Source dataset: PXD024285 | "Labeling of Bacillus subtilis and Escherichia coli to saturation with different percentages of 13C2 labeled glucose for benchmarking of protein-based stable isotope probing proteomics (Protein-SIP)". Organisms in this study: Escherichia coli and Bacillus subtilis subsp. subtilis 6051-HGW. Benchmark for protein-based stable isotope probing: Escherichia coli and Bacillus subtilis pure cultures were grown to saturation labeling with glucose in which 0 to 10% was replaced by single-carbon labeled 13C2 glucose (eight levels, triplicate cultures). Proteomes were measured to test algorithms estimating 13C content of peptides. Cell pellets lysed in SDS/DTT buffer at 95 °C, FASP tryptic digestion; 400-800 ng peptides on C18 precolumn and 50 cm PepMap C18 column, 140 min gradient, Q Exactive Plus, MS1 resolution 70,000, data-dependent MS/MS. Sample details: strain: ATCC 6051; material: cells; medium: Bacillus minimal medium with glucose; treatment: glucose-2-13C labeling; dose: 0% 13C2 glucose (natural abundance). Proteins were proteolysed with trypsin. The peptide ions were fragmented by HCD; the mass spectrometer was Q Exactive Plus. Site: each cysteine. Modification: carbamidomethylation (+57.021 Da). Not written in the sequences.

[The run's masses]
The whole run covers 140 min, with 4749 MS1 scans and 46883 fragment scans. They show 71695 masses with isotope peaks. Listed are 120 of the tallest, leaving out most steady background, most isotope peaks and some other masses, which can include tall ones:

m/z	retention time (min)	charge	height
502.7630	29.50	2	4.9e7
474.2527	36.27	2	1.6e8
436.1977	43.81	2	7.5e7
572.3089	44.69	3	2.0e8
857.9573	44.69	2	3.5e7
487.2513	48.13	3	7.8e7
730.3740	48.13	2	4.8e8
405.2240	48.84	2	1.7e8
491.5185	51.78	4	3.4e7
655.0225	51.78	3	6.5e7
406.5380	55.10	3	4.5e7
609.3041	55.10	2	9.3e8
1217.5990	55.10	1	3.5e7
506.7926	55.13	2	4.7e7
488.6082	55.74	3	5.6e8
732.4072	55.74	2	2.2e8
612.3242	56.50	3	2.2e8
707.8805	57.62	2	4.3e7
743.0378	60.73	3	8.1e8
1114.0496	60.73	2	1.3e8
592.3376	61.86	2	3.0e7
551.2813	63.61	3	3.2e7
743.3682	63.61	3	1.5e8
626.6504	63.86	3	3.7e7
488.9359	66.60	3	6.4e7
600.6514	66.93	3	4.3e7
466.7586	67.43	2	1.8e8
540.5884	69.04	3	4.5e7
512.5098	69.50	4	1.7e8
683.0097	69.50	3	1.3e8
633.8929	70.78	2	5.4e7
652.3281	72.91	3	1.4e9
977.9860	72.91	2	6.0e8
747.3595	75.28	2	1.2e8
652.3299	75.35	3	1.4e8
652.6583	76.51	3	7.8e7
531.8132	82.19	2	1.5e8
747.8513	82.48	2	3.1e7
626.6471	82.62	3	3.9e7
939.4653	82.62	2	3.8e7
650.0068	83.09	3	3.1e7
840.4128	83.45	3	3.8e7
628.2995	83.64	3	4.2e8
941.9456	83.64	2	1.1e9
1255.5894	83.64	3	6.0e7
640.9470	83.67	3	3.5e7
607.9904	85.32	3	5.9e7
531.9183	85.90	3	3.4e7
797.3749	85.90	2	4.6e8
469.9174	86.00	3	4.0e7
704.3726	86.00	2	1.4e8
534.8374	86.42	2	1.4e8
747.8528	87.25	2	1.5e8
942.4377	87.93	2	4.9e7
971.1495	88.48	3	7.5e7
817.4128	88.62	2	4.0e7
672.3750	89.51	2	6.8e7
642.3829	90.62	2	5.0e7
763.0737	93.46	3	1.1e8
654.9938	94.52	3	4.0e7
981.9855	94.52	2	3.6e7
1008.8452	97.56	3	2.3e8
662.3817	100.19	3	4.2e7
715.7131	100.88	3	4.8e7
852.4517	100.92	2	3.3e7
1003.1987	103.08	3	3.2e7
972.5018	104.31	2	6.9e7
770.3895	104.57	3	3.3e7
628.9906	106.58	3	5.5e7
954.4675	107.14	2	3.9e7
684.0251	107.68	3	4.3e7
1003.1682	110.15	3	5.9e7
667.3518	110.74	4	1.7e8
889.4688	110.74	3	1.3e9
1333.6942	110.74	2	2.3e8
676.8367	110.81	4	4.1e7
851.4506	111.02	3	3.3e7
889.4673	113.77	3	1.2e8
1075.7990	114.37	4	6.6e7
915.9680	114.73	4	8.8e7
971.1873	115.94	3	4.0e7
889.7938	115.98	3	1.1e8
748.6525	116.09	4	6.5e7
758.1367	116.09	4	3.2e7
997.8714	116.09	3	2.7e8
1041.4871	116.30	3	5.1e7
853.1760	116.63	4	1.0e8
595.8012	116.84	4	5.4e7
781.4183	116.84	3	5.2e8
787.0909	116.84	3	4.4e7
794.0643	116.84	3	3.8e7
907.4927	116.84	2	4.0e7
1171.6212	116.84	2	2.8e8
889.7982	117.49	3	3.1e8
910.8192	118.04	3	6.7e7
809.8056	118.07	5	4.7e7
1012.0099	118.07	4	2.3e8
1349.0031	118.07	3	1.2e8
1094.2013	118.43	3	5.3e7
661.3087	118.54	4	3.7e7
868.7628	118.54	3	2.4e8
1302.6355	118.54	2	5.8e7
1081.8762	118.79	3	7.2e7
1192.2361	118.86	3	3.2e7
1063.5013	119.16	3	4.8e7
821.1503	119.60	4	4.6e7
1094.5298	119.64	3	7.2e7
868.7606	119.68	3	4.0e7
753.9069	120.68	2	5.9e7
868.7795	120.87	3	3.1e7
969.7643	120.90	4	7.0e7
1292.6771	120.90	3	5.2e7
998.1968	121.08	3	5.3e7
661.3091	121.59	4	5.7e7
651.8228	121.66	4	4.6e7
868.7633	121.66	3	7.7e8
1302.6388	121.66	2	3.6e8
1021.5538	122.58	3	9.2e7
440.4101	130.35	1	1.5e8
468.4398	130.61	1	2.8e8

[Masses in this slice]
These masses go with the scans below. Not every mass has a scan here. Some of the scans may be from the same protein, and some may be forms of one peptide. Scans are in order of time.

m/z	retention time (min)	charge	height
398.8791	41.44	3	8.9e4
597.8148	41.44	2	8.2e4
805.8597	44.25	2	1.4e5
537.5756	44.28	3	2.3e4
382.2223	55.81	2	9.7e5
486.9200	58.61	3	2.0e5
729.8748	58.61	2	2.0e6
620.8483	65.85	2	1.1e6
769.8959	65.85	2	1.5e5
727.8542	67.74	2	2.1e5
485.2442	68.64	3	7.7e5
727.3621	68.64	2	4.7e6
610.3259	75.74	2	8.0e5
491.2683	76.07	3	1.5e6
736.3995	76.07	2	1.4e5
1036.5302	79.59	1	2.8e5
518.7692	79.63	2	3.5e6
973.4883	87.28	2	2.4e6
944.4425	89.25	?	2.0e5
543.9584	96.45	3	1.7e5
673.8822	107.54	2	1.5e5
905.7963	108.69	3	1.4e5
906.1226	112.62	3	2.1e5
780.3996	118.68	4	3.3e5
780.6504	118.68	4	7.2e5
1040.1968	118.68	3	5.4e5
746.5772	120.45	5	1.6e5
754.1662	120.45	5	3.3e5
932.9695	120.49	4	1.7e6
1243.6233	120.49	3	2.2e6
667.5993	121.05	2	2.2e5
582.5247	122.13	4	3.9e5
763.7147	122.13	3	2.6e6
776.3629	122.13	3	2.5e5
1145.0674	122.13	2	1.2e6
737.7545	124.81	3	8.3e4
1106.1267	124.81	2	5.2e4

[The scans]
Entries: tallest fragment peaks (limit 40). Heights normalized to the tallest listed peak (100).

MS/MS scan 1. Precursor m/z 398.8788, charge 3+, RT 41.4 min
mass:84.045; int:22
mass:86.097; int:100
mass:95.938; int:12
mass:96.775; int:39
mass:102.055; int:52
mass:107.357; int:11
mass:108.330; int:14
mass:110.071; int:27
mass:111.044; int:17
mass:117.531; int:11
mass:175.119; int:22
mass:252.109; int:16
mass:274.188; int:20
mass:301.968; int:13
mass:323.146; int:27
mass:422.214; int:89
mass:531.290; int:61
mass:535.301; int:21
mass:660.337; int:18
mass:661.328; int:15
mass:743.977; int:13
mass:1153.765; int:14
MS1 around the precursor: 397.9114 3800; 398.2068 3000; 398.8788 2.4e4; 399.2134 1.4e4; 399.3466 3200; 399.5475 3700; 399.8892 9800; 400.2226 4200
Sequence: HNAVIEGAEVR 99%
From: Histidinol-phosphate aminotransferase (hisC, P17731)
Annotation:
84.045 Imm-E-H2O
86.097 Imm-L/I
102.055 Imm-E
110.071 Imm-H
175.119 y1
252.109 b2
274.188 y2
323.146 b3
422.214 b4
531.290 y5
535.301 b5
660.337 y6

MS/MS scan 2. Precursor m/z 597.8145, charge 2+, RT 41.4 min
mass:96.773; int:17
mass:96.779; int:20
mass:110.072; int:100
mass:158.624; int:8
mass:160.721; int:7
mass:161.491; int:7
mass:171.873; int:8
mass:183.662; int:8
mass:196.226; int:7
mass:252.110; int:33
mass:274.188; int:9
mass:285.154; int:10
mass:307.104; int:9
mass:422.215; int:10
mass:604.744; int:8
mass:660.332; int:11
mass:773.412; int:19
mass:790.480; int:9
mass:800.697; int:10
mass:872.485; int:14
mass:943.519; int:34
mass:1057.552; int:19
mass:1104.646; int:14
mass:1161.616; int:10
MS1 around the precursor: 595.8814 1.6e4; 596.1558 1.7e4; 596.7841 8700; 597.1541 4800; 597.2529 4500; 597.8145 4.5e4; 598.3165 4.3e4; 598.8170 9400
Same neutral mass as scan 1, in a different charge state and at about the same time. Recurring here: that scan's b2, b4, y2 and y6.
Sequence: HNAVIEGAEVR 99%
From: Histidinol-phosphate aminotransferase (hisC, P17731)
Annotation:
110.072 Imm-H
252.110 b2
274.188 y2
285.154 internal NAV
422.215 b4
660.332 y6
773.412 y7
872.485 y8
943.519 y9

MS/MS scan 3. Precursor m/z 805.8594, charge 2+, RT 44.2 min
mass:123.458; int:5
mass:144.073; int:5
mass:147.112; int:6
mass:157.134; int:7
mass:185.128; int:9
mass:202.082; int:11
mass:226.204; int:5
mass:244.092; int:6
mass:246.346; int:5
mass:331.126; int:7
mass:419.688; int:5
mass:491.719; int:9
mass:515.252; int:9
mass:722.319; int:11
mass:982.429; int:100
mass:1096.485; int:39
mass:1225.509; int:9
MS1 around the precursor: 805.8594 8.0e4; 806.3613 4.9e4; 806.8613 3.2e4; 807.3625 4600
Sequence: LASNENPYGCSEAAK 90%
From: Histidinol-phosphate aminotransferase (hisC, P17731)
Annotation:
147.112 y1
157.134 a2
185.128 b2
202.082 internal SN
244.092 internal NE
331.126 internal SNE
491.719 y9^2
515.252 b5
722.319 y7
982.429 y9
1096.485 y10
1225.509 y11

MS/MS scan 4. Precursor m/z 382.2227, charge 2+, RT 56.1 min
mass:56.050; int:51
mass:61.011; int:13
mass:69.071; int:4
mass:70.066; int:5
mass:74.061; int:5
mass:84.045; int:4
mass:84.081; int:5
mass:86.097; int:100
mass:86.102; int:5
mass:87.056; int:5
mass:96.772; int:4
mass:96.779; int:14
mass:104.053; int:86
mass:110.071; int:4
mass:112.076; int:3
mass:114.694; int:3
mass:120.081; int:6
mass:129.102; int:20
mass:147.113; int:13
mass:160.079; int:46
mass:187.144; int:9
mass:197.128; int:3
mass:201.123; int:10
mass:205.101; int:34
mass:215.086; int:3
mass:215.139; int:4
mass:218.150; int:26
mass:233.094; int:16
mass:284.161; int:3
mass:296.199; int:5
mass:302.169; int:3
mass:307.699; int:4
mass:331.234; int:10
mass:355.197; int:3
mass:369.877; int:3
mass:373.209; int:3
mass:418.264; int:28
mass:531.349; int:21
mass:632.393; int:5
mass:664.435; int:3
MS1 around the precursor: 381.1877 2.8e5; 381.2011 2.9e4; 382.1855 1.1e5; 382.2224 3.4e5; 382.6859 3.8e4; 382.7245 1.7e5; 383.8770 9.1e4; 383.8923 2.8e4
Sequence: MTISLAK 99%
From: General stress protein 16U (yceD, P80875)
Annotation:
74.061 Imm-T
84.081 Imm-K-NH3
86.097 Imm-L/I
104.053 Imm-M
129.102 y1-H2O
147.113 y1
187.144 internal TI-CO
197.128 internal TI-H2O
201.123 y2-NH3
205.101 a2
215.086 b2-H2O
215.139 internal TI
218.150 y2
233.094 b2
284.161 internal TIS-H2O
302.169 internal TIS
307.699 y6-H2O^2
331.234 y3
418.264 y4
531.349 y5
632.393 y6

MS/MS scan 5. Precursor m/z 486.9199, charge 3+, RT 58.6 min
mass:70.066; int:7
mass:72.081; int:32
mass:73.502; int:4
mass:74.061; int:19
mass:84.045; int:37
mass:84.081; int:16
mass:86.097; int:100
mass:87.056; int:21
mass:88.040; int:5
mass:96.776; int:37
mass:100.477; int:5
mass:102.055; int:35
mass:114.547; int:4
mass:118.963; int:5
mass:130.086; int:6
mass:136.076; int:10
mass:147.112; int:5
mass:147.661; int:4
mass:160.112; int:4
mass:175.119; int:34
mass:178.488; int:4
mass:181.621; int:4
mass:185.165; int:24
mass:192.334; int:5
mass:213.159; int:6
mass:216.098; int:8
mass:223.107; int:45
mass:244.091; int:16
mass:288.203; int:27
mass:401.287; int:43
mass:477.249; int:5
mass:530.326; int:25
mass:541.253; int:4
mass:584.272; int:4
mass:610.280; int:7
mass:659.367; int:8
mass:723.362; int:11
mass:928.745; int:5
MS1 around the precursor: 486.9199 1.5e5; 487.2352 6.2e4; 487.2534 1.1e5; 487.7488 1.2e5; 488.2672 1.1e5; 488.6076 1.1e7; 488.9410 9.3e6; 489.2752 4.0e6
Sequence: IVNEETNEELIR 99%
From: General stress protein 16U (yceD, P80875)
Annotation:
72.081 Imm-V
74.061 Imm-T
84.045 Imm-E-H2O
86.097 Imm-L/I
87.056 Imm-N
102.055 Imm-E
175.119 y1
185.165 a2
213.159 b2
216.098 internal TN
244.091 internal NE
288.203 y2
401.287 y3
530.326 y4
659.367 y5

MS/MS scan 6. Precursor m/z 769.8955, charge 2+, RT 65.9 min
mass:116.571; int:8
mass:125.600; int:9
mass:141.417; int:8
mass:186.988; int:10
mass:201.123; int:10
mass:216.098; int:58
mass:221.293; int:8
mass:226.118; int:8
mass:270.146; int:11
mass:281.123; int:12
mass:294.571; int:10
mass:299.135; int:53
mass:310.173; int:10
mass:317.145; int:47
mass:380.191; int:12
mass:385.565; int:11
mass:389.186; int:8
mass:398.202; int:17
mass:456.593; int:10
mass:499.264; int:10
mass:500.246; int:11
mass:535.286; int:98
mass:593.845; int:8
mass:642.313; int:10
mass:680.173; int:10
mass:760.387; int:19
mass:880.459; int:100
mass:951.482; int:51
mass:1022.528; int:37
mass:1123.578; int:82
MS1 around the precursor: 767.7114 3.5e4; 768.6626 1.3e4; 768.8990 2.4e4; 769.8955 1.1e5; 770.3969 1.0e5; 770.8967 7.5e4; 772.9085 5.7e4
Sequence: TNTVTAAPTFPQYK 99%
From: Histidinol-phosphate aminotransferase (hisC, P17731)
Annotation:
201.123 internal TV
216.098 b2
226.118 internal PQ
270.146 internal APT
299.135 b3-H2O
310.173 y2
317.145 b3
398.202 b4-H2O
535.286 y4
642.313 b7-NH3
880.459 y7
951.482 y8
1022.528 y9
1123.578 y10

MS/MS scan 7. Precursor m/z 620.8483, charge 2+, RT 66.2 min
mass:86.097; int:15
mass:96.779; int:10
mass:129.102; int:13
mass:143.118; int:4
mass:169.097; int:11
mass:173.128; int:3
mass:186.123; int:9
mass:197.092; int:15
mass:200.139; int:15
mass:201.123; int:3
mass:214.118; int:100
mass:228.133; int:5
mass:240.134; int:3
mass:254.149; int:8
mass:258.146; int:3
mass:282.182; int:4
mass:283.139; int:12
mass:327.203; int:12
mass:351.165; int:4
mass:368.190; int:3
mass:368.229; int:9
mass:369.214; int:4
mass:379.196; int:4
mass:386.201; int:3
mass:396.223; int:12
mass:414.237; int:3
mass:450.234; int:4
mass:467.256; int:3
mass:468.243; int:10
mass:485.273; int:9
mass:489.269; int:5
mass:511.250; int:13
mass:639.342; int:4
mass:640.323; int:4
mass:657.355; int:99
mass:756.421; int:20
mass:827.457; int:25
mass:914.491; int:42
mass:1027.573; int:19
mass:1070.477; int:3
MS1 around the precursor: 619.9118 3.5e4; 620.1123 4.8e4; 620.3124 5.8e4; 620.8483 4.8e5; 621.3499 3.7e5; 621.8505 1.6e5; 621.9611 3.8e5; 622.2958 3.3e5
Sequence: VNLSAVPANIDK 99%
From: General stress protein 16U (yceD, P80875)
Annotation:
86.097 Imm-L/I
129.102 y1-H2O
169.097 internal PA
173.128 internal LS-CO
186.123 a2
197.092 b2-NH3
200.139 internal NL-CO
201.123 internal LS
214.118 b2
228.133 internal NL
240.134 internal SAV-H2O
258.146 internal SAV
283.139 internal PAN
327.203 b3
386.201 internal NLSA
396.223 b4-H2O
414.237 b4
467.256 b5-H2O
468.243 b5-NH3
485.273 b5
489.269 y4
511.250 internal PANID
639.342 y6-H2O
640.323 y6-NH3
657.355 y6
756.421 y7
827.457 y8
914.491 y9
1027.573 y10

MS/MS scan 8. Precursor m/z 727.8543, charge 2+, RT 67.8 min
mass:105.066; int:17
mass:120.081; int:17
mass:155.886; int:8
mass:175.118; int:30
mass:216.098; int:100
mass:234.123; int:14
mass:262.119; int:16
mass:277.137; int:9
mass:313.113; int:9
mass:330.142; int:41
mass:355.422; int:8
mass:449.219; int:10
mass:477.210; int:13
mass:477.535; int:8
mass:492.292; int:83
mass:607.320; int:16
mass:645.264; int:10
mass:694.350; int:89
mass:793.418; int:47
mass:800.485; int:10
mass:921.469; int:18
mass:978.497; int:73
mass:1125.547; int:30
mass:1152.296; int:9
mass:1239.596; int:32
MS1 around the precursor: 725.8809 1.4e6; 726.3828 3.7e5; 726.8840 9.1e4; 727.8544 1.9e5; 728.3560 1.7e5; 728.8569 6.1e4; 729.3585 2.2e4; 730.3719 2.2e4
Sequence: SQNFGQVSN(+0.98)AFVR 99%
From: General stress protein 16U (yceD, P80875) (or a close relative)
Annotation:
120.081 Imm-F
175.118 y1
216.098 b2
234.123 internal NF-CO
262.119 internal NF
313.113 b3-NH3
330.142 b3
477.210 b4
492.292 y4
607.320 y5
645.264 b6-NH3
694.350 y6
793.418 y7
921.469 y8
978.497 y9
1239.596 y11

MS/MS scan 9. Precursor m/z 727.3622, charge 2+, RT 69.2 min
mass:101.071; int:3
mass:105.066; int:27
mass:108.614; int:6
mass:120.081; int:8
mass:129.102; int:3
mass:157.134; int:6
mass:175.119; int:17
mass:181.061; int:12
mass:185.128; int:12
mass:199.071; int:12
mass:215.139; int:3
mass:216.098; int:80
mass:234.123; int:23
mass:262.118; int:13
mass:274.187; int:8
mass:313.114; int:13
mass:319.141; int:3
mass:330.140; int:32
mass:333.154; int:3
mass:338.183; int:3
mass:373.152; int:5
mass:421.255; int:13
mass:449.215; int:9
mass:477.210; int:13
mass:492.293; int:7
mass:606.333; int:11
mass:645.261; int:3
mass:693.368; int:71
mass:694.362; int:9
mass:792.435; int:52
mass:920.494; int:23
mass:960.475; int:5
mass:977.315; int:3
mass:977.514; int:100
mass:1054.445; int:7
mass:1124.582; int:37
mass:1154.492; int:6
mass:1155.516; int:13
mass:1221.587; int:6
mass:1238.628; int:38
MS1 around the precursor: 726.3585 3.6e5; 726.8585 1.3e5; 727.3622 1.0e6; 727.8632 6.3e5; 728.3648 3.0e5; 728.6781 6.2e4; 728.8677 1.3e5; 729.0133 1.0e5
Relative to scan 8, this peptide measures about 0.98 Da lighter. Shared peaks include scan 8's b2, b3, b4, y1 and y4. Moved by the same mass: that scan's y5 to 606.333, y6 to 693.368, y7 to 792.435, y8 to 920.494, y9 to 977.514.
Sequence: SQNFGQVSNAFVR 99%
From: General stress protein 16U (yceD, P80875) (or a close relative)
Annotation:
101.071 Imm-Q
120.081 Imm-F
175.119 y1
199.071 b2-NH3
216.098 b2
234.123 internal NF-CO
262.118 internal NF
274.187 y2
313.114 b3-NH3
319.141 internal NFG
330.140 b3
333.154 internal FGQ
338.183 y6-H2O^2
421.255 y3
449.215 a4
477.210 b4
492.293 y4
606.333 y5
645.261 b6-NH3
693.368 y6
792.435 y7
920.494 y8
977.514 y9
1124.582 y10
1238.628 y11

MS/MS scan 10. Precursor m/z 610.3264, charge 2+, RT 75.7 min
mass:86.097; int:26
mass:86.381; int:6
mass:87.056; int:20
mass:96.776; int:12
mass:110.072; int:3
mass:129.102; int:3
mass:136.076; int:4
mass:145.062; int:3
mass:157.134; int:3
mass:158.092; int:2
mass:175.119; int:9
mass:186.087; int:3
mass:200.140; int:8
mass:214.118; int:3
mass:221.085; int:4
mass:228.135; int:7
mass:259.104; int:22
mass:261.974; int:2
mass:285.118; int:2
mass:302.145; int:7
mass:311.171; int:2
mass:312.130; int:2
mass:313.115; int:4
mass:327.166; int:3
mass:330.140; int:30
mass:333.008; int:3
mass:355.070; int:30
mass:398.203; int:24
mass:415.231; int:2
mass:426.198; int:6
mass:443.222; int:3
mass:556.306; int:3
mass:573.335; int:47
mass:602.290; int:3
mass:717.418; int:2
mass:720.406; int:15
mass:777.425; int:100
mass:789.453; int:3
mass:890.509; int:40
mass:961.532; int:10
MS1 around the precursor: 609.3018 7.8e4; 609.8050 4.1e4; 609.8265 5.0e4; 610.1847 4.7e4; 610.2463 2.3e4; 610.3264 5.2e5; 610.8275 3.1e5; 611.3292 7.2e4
Sequence: SGNALGFPTSLR 99%
From: Histidinol-phosphate aminotransferase (hisC, P17731)
Annotation:
86.097 Imm-L/I
87.056 Imm-N
145.062 b2
158.092 y1-NH3
175.119 y1
186.087 internal NA
259.104 b3
302.145 a4
312.130 b4-H2O
313.115 b4-NH3
330.140 b4
415.231 a5
426.198 b5-NH3
443.222 b5
556.306 y5-NH3
573.335 y5
720.406 y6
777.425 y7
890.509 y8
961.532 y9

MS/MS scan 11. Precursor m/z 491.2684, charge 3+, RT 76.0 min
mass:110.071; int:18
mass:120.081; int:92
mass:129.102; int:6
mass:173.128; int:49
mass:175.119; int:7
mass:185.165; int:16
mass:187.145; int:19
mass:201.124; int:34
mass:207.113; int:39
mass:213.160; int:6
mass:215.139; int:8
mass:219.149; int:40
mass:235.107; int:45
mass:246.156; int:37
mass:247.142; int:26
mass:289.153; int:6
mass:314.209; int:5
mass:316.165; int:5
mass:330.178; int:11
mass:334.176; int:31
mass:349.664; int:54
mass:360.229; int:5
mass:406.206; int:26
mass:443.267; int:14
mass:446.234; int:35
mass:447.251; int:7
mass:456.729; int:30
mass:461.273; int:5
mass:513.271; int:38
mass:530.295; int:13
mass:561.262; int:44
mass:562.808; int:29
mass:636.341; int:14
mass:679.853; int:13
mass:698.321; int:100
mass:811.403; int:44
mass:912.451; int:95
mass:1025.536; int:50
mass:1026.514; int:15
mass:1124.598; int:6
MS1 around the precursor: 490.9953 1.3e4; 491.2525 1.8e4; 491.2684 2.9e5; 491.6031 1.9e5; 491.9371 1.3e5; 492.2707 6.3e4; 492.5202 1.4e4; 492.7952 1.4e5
Sequence: ISFVITIHDAEAR 99%
From: General stress protein 16U (yceD, P80875)
Annotation:
110.071 Imm-H
120.081 Imm-F
173.128 a2
175.119 y1
185.165 internal VI-CO
187.145 internal IT-CO
201.124 b2
207.113 internal SF-CO
213.160 internal VI
215.139 internal IT
219.149 internal FV-CO
235.107 internal SF
246.156 y2
247.142 internal FV
314.209 internal VIT
316.165 internal SFV-H2O
330.178 b3-H2O
334.176 internal SFV
349.664 y6^2
360.229 internal FVI
406.206 y7^2
446.234 y4
456.729 y8^2
461.273 internal FVIT
513.271 y9^2
561.262 y5
562.808 y10^2
636.341 y11^2
679.853 y12^2
698.321 y6
811.403 y7
912.451 y8
1025.536 y9
1124.598 y10

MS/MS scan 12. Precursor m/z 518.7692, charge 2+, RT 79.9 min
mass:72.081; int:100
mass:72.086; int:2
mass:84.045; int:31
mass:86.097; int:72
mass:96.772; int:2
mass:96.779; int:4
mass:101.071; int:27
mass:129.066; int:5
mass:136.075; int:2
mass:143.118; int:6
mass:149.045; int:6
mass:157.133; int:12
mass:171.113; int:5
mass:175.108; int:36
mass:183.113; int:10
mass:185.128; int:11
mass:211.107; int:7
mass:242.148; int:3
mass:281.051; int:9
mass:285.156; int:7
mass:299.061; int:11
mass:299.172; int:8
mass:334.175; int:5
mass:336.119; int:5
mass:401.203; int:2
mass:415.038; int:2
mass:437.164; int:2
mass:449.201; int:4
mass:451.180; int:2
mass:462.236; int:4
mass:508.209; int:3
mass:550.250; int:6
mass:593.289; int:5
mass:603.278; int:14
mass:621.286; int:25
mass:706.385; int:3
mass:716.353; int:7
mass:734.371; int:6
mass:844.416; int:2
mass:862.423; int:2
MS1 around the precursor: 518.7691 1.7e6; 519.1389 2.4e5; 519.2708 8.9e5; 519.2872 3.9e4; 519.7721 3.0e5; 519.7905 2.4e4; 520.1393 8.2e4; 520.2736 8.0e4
Sequence: IATDYGLQVG 99%
From: General stress protein 16U (yceD, P80875)
Annotation:
72.081 Imm-V
84.045 Imm-Q-NH3
86.097 Imm-L/I
101.071 Imm-Q
136.075 Imm-Y
143.118 internal GL-CO
157.133 a2
171.113 internal GL
175.108 y2
185.128 b2
242.148 internal LQ
285.156 y3-H2O
299.172 internal GLQ
334.175 internal YGL
336.119 internal DYG
401.203 b4
437.164 internal TDYG
449.201 internal DYGL
451.180 internal ATDY
462.236 internal YGLQ
593.289 a6
603.278 b6-H2O
621.286 b6
734.371 b7
844.416 b8-H2O
862.423 b8

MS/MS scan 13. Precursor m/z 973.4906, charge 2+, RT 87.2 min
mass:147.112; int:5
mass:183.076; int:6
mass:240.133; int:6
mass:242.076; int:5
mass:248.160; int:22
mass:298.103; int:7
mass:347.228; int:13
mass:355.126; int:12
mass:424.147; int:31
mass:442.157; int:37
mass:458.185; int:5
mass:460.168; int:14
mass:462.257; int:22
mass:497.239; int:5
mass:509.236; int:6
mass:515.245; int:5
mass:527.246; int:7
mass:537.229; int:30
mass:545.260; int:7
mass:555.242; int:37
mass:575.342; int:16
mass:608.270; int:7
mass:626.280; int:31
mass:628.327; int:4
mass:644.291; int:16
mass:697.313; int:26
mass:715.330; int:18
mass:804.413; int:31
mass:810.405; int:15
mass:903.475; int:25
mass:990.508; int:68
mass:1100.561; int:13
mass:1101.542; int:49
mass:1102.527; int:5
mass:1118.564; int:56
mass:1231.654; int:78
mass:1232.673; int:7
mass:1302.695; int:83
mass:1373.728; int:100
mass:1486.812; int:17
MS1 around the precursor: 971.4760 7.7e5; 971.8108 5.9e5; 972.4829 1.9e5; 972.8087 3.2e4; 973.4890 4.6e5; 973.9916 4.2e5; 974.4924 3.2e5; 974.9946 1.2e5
Sequence: EADGSIAALQSVNDLDVTK 75%
Annotation:
147.112 y1
183.076 b2-H2O
248.160 y2
298.103 b3-H2O
347.228 y3
355.126 b4-H2O
442.157 b5-H2O
458.185 internal NDLD
460.168 b5
462.257 y4
555.242 b6-H2O
575.342 y5
626.280 b7-H2O
644.291 b7
697.313 b8-H2O
715.330 b8
804.413 y7
810.405 b9-H2O
903.475 y8
990.508 y9
1100.561 y10-H2O
1101.542 y10-NH3
1118.564 y10
1231.654 y11
1302.695 y12
1373.728 y13
1486.812 y14

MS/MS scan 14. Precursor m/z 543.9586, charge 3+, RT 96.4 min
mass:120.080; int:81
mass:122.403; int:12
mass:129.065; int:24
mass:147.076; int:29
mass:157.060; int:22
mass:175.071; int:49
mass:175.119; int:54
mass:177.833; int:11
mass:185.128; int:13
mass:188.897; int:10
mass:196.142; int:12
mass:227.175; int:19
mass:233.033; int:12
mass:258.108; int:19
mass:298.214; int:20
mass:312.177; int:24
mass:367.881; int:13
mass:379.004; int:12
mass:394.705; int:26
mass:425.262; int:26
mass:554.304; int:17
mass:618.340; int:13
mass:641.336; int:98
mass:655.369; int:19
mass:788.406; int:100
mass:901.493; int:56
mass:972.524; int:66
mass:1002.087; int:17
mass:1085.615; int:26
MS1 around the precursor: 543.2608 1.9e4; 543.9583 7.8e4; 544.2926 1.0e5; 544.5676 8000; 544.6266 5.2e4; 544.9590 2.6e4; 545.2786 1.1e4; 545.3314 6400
Sequence: SSEQILALFSELHR 99%
From: Uncharacterized ABC transporter ATP-binding protein YvrO (yvrO, O34979)
Annotation:
120.080 Imm-F
147.076 a2
157.060 b2-H2O
175.071 b2
175.119 y1
185.128 internal LA
227.175 internal IL
258.108 internal EQ
298.214 internal ILA
312.177 y2
394.705 y6^2
425.262 y3
554.304 y4
641.336 y5
655.369 y11-NH3^2
788.406 y6
901.493 y7
972.524 y8
1085.615 y9

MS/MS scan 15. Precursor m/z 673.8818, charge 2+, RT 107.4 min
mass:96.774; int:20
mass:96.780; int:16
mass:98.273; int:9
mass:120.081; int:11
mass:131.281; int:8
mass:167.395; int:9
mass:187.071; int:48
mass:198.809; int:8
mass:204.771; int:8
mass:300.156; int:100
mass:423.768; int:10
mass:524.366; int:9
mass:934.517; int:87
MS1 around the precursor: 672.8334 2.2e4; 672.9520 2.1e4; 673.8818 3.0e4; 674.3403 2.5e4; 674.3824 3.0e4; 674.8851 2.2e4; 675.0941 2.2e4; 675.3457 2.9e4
Sequence: DALIPYIESVVK 90%
From: Ribosome maturation factor RimM (rimM, O31740)
Annotation:
187.071 b2
300.156 b3
934.517 y8

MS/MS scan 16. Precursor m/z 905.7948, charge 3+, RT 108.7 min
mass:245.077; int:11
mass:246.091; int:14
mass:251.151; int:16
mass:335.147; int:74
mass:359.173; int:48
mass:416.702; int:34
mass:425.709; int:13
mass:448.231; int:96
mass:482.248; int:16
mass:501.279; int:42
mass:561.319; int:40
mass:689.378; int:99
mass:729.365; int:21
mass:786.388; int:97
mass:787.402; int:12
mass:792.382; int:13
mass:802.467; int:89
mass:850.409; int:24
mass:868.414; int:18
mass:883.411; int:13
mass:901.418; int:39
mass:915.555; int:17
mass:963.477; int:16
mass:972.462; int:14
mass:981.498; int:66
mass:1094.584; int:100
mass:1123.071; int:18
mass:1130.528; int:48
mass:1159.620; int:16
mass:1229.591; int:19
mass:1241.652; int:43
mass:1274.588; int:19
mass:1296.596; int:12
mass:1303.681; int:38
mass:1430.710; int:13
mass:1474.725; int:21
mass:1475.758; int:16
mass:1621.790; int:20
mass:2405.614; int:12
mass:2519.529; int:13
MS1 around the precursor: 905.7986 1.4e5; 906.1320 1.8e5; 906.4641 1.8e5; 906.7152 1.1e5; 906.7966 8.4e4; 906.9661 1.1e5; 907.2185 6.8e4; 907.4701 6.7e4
Sequence: HLNVSETSLIFGNGSDEIIQIICR 99%
From: Histidinol-phosphate aminotransferase (hisC, P17731)
Annotation:
245.077 internal DE
251.151 b2
335.147 y2
425.709 b8-H2O^2
448.231 y3
482.248 b9-H2O^2
561.319 y4
689.378 y5
729.365 y13-NH3^2
802.467 y6
850.409 b8-H2O
868.414 b8
915.555 y7
963.477 b9-H2O
981.498 b9
1094.584 b10
1159.620 y9
1241.652 b11
1303.681 y11
1474.725 y13
1621.790 y14

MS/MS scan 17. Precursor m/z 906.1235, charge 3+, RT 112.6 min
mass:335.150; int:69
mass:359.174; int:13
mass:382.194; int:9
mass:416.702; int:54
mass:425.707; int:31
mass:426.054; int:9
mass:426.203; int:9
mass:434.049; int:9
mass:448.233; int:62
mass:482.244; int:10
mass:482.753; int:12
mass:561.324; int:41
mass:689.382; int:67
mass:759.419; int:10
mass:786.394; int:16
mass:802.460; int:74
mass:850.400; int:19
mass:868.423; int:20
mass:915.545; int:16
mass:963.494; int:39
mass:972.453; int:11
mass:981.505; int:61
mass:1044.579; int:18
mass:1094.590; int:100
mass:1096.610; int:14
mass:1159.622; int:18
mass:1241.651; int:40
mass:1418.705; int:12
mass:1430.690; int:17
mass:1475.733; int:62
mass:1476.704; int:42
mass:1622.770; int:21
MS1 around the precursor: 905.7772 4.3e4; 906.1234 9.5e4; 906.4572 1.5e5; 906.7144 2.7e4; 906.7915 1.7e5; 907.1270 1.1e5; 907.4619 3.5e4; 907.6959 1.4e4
Against scan 16, this peptide measures about 0.99 Da heavier. The peaks in common include that scan's b11, y2, y3, y4, y5, y6, y7 and y9. Moved by the same mass: scan 16's y13 to 1475.733, y14 to 1622.770.
Sequence: HLNVSETSLIFGN(+0.98)GSDEIIQIICR 95%
From: Histidinol-phosphate aminotransferase (hisC, P17731)
Annotation:
335.150 y2
382.194 b7-H2O^2
425.707 b8-H2O^2
426.203 b8-NH3^2
448.233 y3
482.244 b9-H2O^2
561.324 y4
689.382 y5
802.460 y6
850.400 b8-H2O
868.423 b8
915.545 y7
963.494 b9-H2O
981.505 b9
1044.579 y8
1094.590 b10
1159.622 y9
1241.651 b11
1418.705 y12
1475.733 y13
1622.770 y14

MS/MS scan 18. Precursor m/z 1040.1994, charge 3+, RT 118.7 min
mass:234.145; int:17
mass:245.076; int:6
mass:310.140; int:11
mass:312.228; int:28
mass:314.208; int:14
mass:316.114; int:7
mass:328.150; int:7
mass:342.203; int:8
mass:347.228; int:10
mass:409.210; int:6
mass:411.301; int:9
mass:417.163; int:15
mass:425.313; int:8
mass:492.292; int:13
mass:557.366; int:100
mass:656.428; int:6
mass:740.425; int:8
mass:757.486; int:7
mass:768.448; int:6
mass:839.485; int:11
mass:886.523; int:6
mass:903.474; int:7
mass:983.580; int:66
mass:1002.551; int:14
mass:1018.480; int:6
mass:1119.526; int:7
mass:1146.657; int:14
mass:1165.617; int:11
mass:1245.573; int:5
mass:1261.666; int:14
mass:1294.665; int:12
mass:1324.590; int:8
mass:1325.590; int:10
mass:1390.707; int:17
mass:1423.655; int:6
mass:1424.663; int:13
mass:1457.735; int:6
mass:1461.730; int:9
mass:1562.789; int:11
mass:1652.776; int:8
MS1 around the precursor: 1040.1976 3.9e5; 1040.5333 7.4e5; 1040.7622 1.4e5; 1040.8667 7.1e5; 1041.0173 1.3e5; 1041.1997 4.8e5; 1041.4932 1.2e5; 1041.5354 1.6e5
Sequence: VLVVLDEAYYEYVTAEDYPETVPLLSK 99%
From: Histidinol-phosphate aminotransferase (hisC, P17731)
Annotation:
234.145 y2
245.076 internal DE
310.140 internal PET-H2O
312.228 b3
314.208 internal LLS
316.114 internal DEA
328.150 internal PET
347.228 y3
411.301 b4
417.163 internal TAED
425.313 internal LVVL
492.292 y9^2
557.366 y5
656.428 y6
757.486 y7
768.448 b7
839.485 b8
886.523 y8
983.580 y9
1002.551 b9
1146.657 y10
1165.617 b10
1261.666 y11
1294.665 b11
1390.707 y12
1457.735 b12
1461.730 y13
1562.789 y14

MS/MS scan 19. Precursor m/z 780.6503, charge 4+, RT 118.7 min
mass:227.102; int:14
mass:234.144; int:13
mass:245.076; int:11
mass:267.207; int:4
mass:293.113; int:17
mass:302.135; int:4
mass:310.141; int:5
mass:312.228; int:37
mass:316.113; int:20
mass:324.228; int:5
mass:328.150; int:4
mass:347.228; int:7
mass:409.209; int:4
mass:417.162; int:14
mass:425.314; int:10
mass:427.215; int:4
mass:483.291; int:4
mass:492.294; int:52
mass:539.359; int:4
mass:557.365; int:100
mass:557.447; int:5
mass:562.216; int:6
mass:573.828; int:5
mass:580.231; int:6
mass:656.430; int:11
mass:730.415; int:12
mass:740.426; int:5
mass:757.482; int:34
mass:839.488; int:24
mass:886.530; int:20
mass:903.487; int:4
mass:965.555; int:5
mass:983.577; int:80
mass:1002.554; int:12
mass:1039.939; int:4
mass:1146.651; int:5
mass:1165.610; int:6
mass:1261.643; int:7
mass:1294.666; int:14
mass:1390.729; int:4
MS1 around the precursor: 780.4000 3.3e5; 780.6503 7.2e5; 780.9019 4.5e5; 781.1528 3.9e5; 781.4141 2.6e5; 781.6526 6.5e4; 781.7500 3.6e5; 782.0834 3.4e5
Sequence: VLVVLDEAYYEYVTAEDYPETVPLLSK selected as M+1 99%
From: Histidinol-phosphate aminotransferase (hisC, P17731)
Annotation:
227.102 internal PE
234.144 y2
245.076 internal DE
293.113 internal YE
302.135 internal TAE
310.141 internal PET-H2O
312.228 b3
316.113 internal DEA
324.228 internal PLL
328.150 internal PET
347.228 y3
417.162 internal TAED
425.314 internal LVVL
483.291 y9-H2O^2
492.294 y9^2
539.359 y5-H2O
557.365 y5
573.828 y10^2
656.430 y6
757.482 y7
839.488 b8
886.530 y8
965.555 y9-H2O
983.577 y9
1002.554 b9
1146.651 y10
1165.610 b10
1294.666 b11
1390.729 y12

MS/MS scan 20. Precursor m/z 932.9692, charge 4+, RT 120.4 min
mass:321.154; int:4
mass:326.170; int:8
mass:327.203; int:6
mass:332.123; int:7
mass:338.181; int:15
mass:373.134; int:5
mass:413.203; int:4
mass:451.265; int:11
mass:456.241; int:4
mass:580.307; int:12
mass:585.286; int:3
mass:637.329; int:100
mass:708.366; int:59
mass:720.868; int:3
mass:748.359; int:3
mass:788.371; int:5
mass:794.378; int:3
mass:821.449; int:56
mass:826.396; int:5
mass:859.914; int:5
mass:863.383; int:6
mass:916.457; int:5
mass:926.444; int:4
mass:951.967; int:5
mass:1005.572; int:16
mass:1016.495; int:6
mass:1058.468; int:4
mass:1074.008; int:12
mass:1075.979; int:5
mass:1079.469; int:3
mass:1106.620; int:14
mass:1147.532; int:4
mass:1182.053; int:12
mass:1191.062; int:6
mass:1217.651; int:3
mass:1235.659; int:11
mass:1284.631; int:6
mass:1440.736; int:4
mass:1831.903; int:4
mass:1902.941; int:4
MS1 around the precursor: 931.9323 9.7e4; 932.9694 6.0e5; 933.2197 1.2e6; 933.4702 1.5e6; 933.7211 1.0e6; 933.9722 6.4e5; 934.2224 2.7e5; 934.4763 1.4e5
Sequence: IVNEETNEELIRYDLAEDFSIETAIIAGELYR 99%
From: General stress protein 16U (yceD, P80875)
Annotation:
321.154 y2-NH3
327.203 b3
338.181 y2
373.134 internal NEE
451.265 y3
456.241 b4
580.307 y4
585.286 b5
637.329 y5
708.366 y6
720.868 b12^2
821.449 y7
859.914 b14^2
916.457 b15^2
951.967 b16^2
1005.572 y9
1016.495 b17^2
1058.468 b9
1074.008 b18^2
1106.620 y10
1147.532 b19^2
1182.053 b20-H2O^2
1191.062 b20^2
1217.651 y11-H2O
1235.659 y11
1284.631 b11
1440.736 b12
1831.903 b15
1902.941 b16

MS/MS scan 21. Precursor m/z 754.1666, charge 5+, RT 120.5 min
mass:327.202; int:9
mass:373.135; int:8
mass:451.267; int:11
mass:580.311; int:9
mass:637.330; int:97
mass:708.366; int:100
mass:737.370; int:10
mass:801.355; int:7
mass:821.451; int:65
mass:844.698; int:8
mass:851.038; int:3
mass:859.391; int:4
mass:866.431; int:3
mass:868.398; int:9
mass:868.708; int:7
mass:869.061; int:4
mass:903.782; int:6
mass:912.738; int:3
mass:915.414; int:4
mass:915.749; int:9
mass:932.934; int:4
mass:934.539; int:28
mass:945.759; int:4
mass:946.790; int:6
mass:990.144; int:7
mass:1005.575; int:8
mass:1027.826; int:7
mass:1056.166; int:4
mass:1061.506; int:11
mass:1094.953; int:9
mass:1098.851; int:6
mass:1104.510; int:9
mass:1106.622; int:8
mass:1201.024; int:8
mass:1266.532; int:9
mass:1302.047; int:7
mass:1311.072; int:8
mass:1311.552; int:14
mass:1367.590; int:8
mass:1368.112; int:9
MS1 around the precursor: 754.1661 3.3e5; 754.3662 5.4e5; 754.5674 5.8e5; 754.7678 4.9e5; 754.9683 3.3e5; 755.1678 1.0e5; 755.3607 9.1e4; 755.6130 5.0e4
Compared with scan 20, the neutral mass is about 37.95 Da heavier. Recurring here: that scan's b3, y3, y4, y5, y6, y7, y9 and y10.
Sequence: IVNEETNEELIRYDLAEDFSIETAIIAGELYR + a calcium ion in place of two protons (+37.947 Da) (site open) 90%
From: General stress protein 16U (yceD, P80875)
Annotation:
327.202 b3
373.135 internal NEE
451.267 y3
580.311 y4
637.330 y5
708.366 y6
737.370 y13^2
821.451 y7
868.398 y15^2
903.782 y23^3
932.934 y16^2
934.539 y8
946.790 y24^3
1005.575 y9
1027.826 y26^3
1061.506 y27^3
1104.510 y28^3
1106.622 y10

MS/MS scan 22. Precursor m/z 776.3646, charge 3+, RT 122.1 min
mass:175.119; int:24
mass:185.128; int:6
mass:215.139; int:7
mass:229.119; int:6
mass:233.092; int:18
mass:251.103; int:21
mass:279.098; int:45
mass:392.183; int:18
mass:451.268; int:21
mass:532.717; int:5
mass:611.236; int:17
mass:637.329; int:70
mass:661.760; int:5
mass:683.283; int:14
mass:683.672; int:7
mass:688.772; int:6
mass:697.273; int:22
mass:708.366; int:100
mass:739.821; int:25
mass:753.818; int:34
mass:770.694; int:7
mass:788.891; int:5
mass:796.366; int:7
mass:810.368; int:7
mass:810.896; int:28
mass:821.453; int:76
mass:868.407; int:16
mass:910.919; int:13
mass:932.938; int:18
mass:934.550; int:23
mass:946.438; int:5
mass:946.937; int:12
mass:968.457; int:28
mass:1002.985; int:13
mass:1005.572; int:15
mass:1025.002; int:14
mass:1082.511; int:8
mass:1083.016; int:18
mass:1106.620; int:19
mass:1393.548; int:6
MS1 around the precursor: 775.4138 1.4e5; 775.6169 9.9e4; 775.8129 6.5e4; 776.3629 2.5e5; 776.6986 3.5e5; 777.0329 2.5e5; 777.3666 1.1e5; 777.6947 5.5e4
Compared with scan 21, the neutral mass is about 1439.72 Da lighter. The peaks in common include that scan's y3, y5, y6, y7, y9, y10, y15^2 and y16^2.
Sequence: YDLAEDFSIETAIIAGELYR, carrying a calcium ion in place of two protons (+37.947 Da) at an undetermined site 90%
From: General stress protein 16U (yceD, P80875)
Annotation:
175.119 y1
185.128 internal LA
229.119 internal DL
251.103 a2
279.098 b2
392.183 b3
451.268 y3
637.329 y5
683.672 y18^3
708.366 y6
770.694 parent-NH3^3
810.896 y14^2
821.453 y7
868.407 y15^2
932.938 y16^2
968.457 y17^2
1005.572 y9
1025.002 y18^2
1082.511 y19^2
1083.016 y19^2 isotope
1106.620 y10
1393.548 b12

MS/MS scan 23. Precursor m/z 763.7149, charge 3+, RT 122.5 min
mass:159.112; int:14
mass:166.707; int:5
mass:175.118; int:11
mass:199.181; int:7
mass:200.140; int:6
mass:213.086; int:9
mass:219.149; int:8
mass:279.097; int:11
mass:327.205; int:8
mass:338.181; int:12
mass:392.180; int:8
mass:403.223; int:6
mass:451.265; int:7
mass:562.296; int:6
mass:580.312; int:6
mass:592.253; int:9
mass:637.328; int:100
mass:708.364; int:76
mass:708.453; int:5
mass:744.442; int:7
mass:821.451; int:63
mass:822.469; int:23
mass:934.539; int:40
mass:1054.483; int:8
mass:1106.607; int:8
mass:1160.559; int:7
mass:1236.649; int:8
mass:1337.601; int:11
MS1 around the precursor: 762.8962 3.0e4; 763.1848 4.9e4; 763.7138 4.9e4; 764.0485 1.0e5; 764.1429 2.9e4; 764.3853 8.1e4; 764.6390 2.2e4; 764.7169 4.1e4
Compared with scan 22, this peptide measures about 37.95 Da lighter. The peaks in common include scan 22's b2, b3, y1, y3, y5, y6, y7 and y10.
Sequence: YDLAEDFSIETAIIAGELYR 99%
From: General stress protein 16U (yceD, P80875)
Annotation:
175.118 y1
279.097 b2
338.181 y2
392.180 b3
451.265 y3
562.296 y4-H2O
580.312 y4
592.253 b5
637.328 y5
708.364 y6
821.451 y7
934.539 y8
1106.607 y10
1337.601 b12-H2O

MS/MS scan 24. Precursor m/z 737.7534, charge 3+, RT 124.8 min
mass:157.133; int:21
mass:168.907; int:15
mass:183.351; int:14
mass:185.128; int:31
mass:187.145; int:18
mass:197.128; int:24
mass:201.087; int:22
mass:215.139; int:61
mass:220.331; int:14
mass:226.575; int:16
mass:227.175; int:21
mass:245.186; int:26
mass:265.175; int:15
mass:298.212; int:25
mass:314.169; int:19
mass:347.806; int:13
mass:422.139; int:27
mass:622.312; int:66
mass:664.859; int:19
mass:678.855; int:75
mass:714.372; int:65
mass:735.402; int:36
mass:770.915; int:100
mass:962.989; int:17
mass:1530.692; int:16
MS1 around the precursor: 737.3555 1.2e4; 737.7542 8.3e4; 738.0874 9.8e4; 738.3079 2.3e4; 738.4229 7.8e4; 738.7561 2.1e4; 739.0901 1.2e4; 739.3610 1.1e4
Sequence: ITIGTKEQNEEILAILAEIL 90%
From: Histidinol-phosphate aminotransferase (hisC, P17731)
Annotation:
157.133 internal LA-CO
185.128 internal LA
187.145 a2
197.128 b2-H2O
201.087 internal AE
215.139 b2
227.175 y2-H2O
245.186 y2
298.212 internal ILA
314.169 internal LAE
622.312 b11^2
678.855 b12^2
735.402 b13^2
770.915 b14^2

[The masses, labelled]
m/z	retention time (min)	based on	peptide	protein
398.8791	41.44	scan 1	HNAVIEGAEVR	hisC
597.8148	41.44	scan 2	HNAVIEGAEVR	hisC
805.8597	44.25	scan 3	LASNENPYGCSEAAK	hisC
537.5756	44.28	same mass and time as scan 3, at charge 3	LASNENPYGCSEAAK	hisC
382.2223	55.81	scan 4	MTISLAK	yceD
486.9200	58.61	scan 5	IVNEETNEELIR	yceD
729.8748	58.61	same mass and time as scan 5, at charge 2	IVNEETNEELIR	yceD
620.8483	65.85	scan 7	VNLSAVPANIDK	yceD
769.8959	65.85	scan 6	TNTVTAAPTFPQYK	hisC
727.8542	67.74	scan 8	SQNFGQVSN(+0.98)AFVR	yceD (or a close relative)
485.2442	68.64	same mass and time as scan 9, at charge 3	SQNFGQVSNAFVR	yceD (or a close relative)
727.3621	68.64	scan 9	SQNFGQVSNAFVR	yceD (or a close relative)
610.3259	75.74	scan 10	SGNALGFPTSLR	hisC
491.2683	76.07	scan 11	ISFVITIHDAEAR	yceD
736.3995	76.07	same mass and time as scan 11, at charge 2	ISFVITIHDAEAR	yceD
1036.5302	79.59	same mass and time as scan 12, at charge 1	IATDYGLQVG	yceD
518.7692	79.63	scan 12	IATDYGLQVG	yceD
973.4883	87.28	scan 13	EADGSIAALQSVNDLDVTK (uncertain)	-
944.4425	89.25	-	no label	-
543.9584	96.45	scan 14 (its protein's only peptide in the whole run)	SSEQILALFSELHR	yvrO (rests on one peptide)
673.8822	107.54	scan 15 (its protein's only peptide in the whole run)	DALIPYIESVVK	rimM (rests on one peptide)
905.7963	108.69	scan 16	HLNVSETSLIFGNGSDEIIQIICR	hisC
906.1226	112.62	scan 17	HLNVSETSLIFGN(+0.98)GSDEIIQIICR	hisC
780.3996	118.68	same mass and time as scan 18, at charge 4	VLVVLDEAYYEYVTAEDYPETVPLLSK	hisC
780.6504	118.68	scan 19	VLVVLDEAYYEYVTAEDYPETVPLLSK selected as M+1	hisC
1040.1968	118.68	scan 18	VLVVLDEAYYEYVTAEDYPETVPLLSK	hisC
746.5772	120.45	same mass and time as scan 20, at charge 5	IVNEETNEELIRYDLAEDFSIETAIIAGELYR	yceD
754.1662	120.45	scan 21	IVNEETNEELIRYDLAEDFSIETAIIAGELYR + a calcium ion in place of two protons (+37.947 Da) (site open)	yceD
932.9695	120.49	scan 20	IVNEETNEELIRYDLAEDFSIETAIIAGELYR	yceD
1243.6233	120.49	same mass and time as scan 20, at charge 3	IVNEETNEELIRYDLAEDFSIETAIIAGELYR	yceD
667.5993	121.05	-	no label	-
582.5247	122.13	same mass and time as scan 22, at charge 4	YDLAEDFSIETAIIAGELYR with a calcium ion in place of two protons (+37.947 Da); the site is not settled	yceD
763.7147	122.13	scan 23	YDLAEDFSIETAIIAGELYR	yceD
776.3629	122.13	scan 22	YDLAEDFSIETAIIAGELYR with a calcium ion in place of two protons (+37.947 Da); the site is not settled	yceD
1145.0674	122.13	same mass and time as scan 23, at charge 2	YDLAEDFSIETAIIAGELYR	yceD
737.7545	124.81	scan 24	ITIGTKEQNEEILAILAEIL	hisC
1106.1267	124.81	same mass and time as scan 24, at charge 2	ITIGTKEQNEEILAILAEIL	hisC

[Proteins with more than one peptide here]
- Scans 1, 2, 3, 6, 10, 16, 17, 18, 19 and 24: 7 peptides of Histidinol-phosphate aminotransferase (hisC, P17731). These scans cover residues 34-48, 76-99, 106-130, 185-211 and 329-360 of its 360 residues.
- Scans 4, 5, 7, 8, 9, 11, 12, 20, 21, 22 and 23: 8 peptides of General stress protein 16U (yceD, P80875). These scans cover residues 1-7, 94-163 and 184-193 of its 193 residues. 1 of the peptides could also come from a close relative.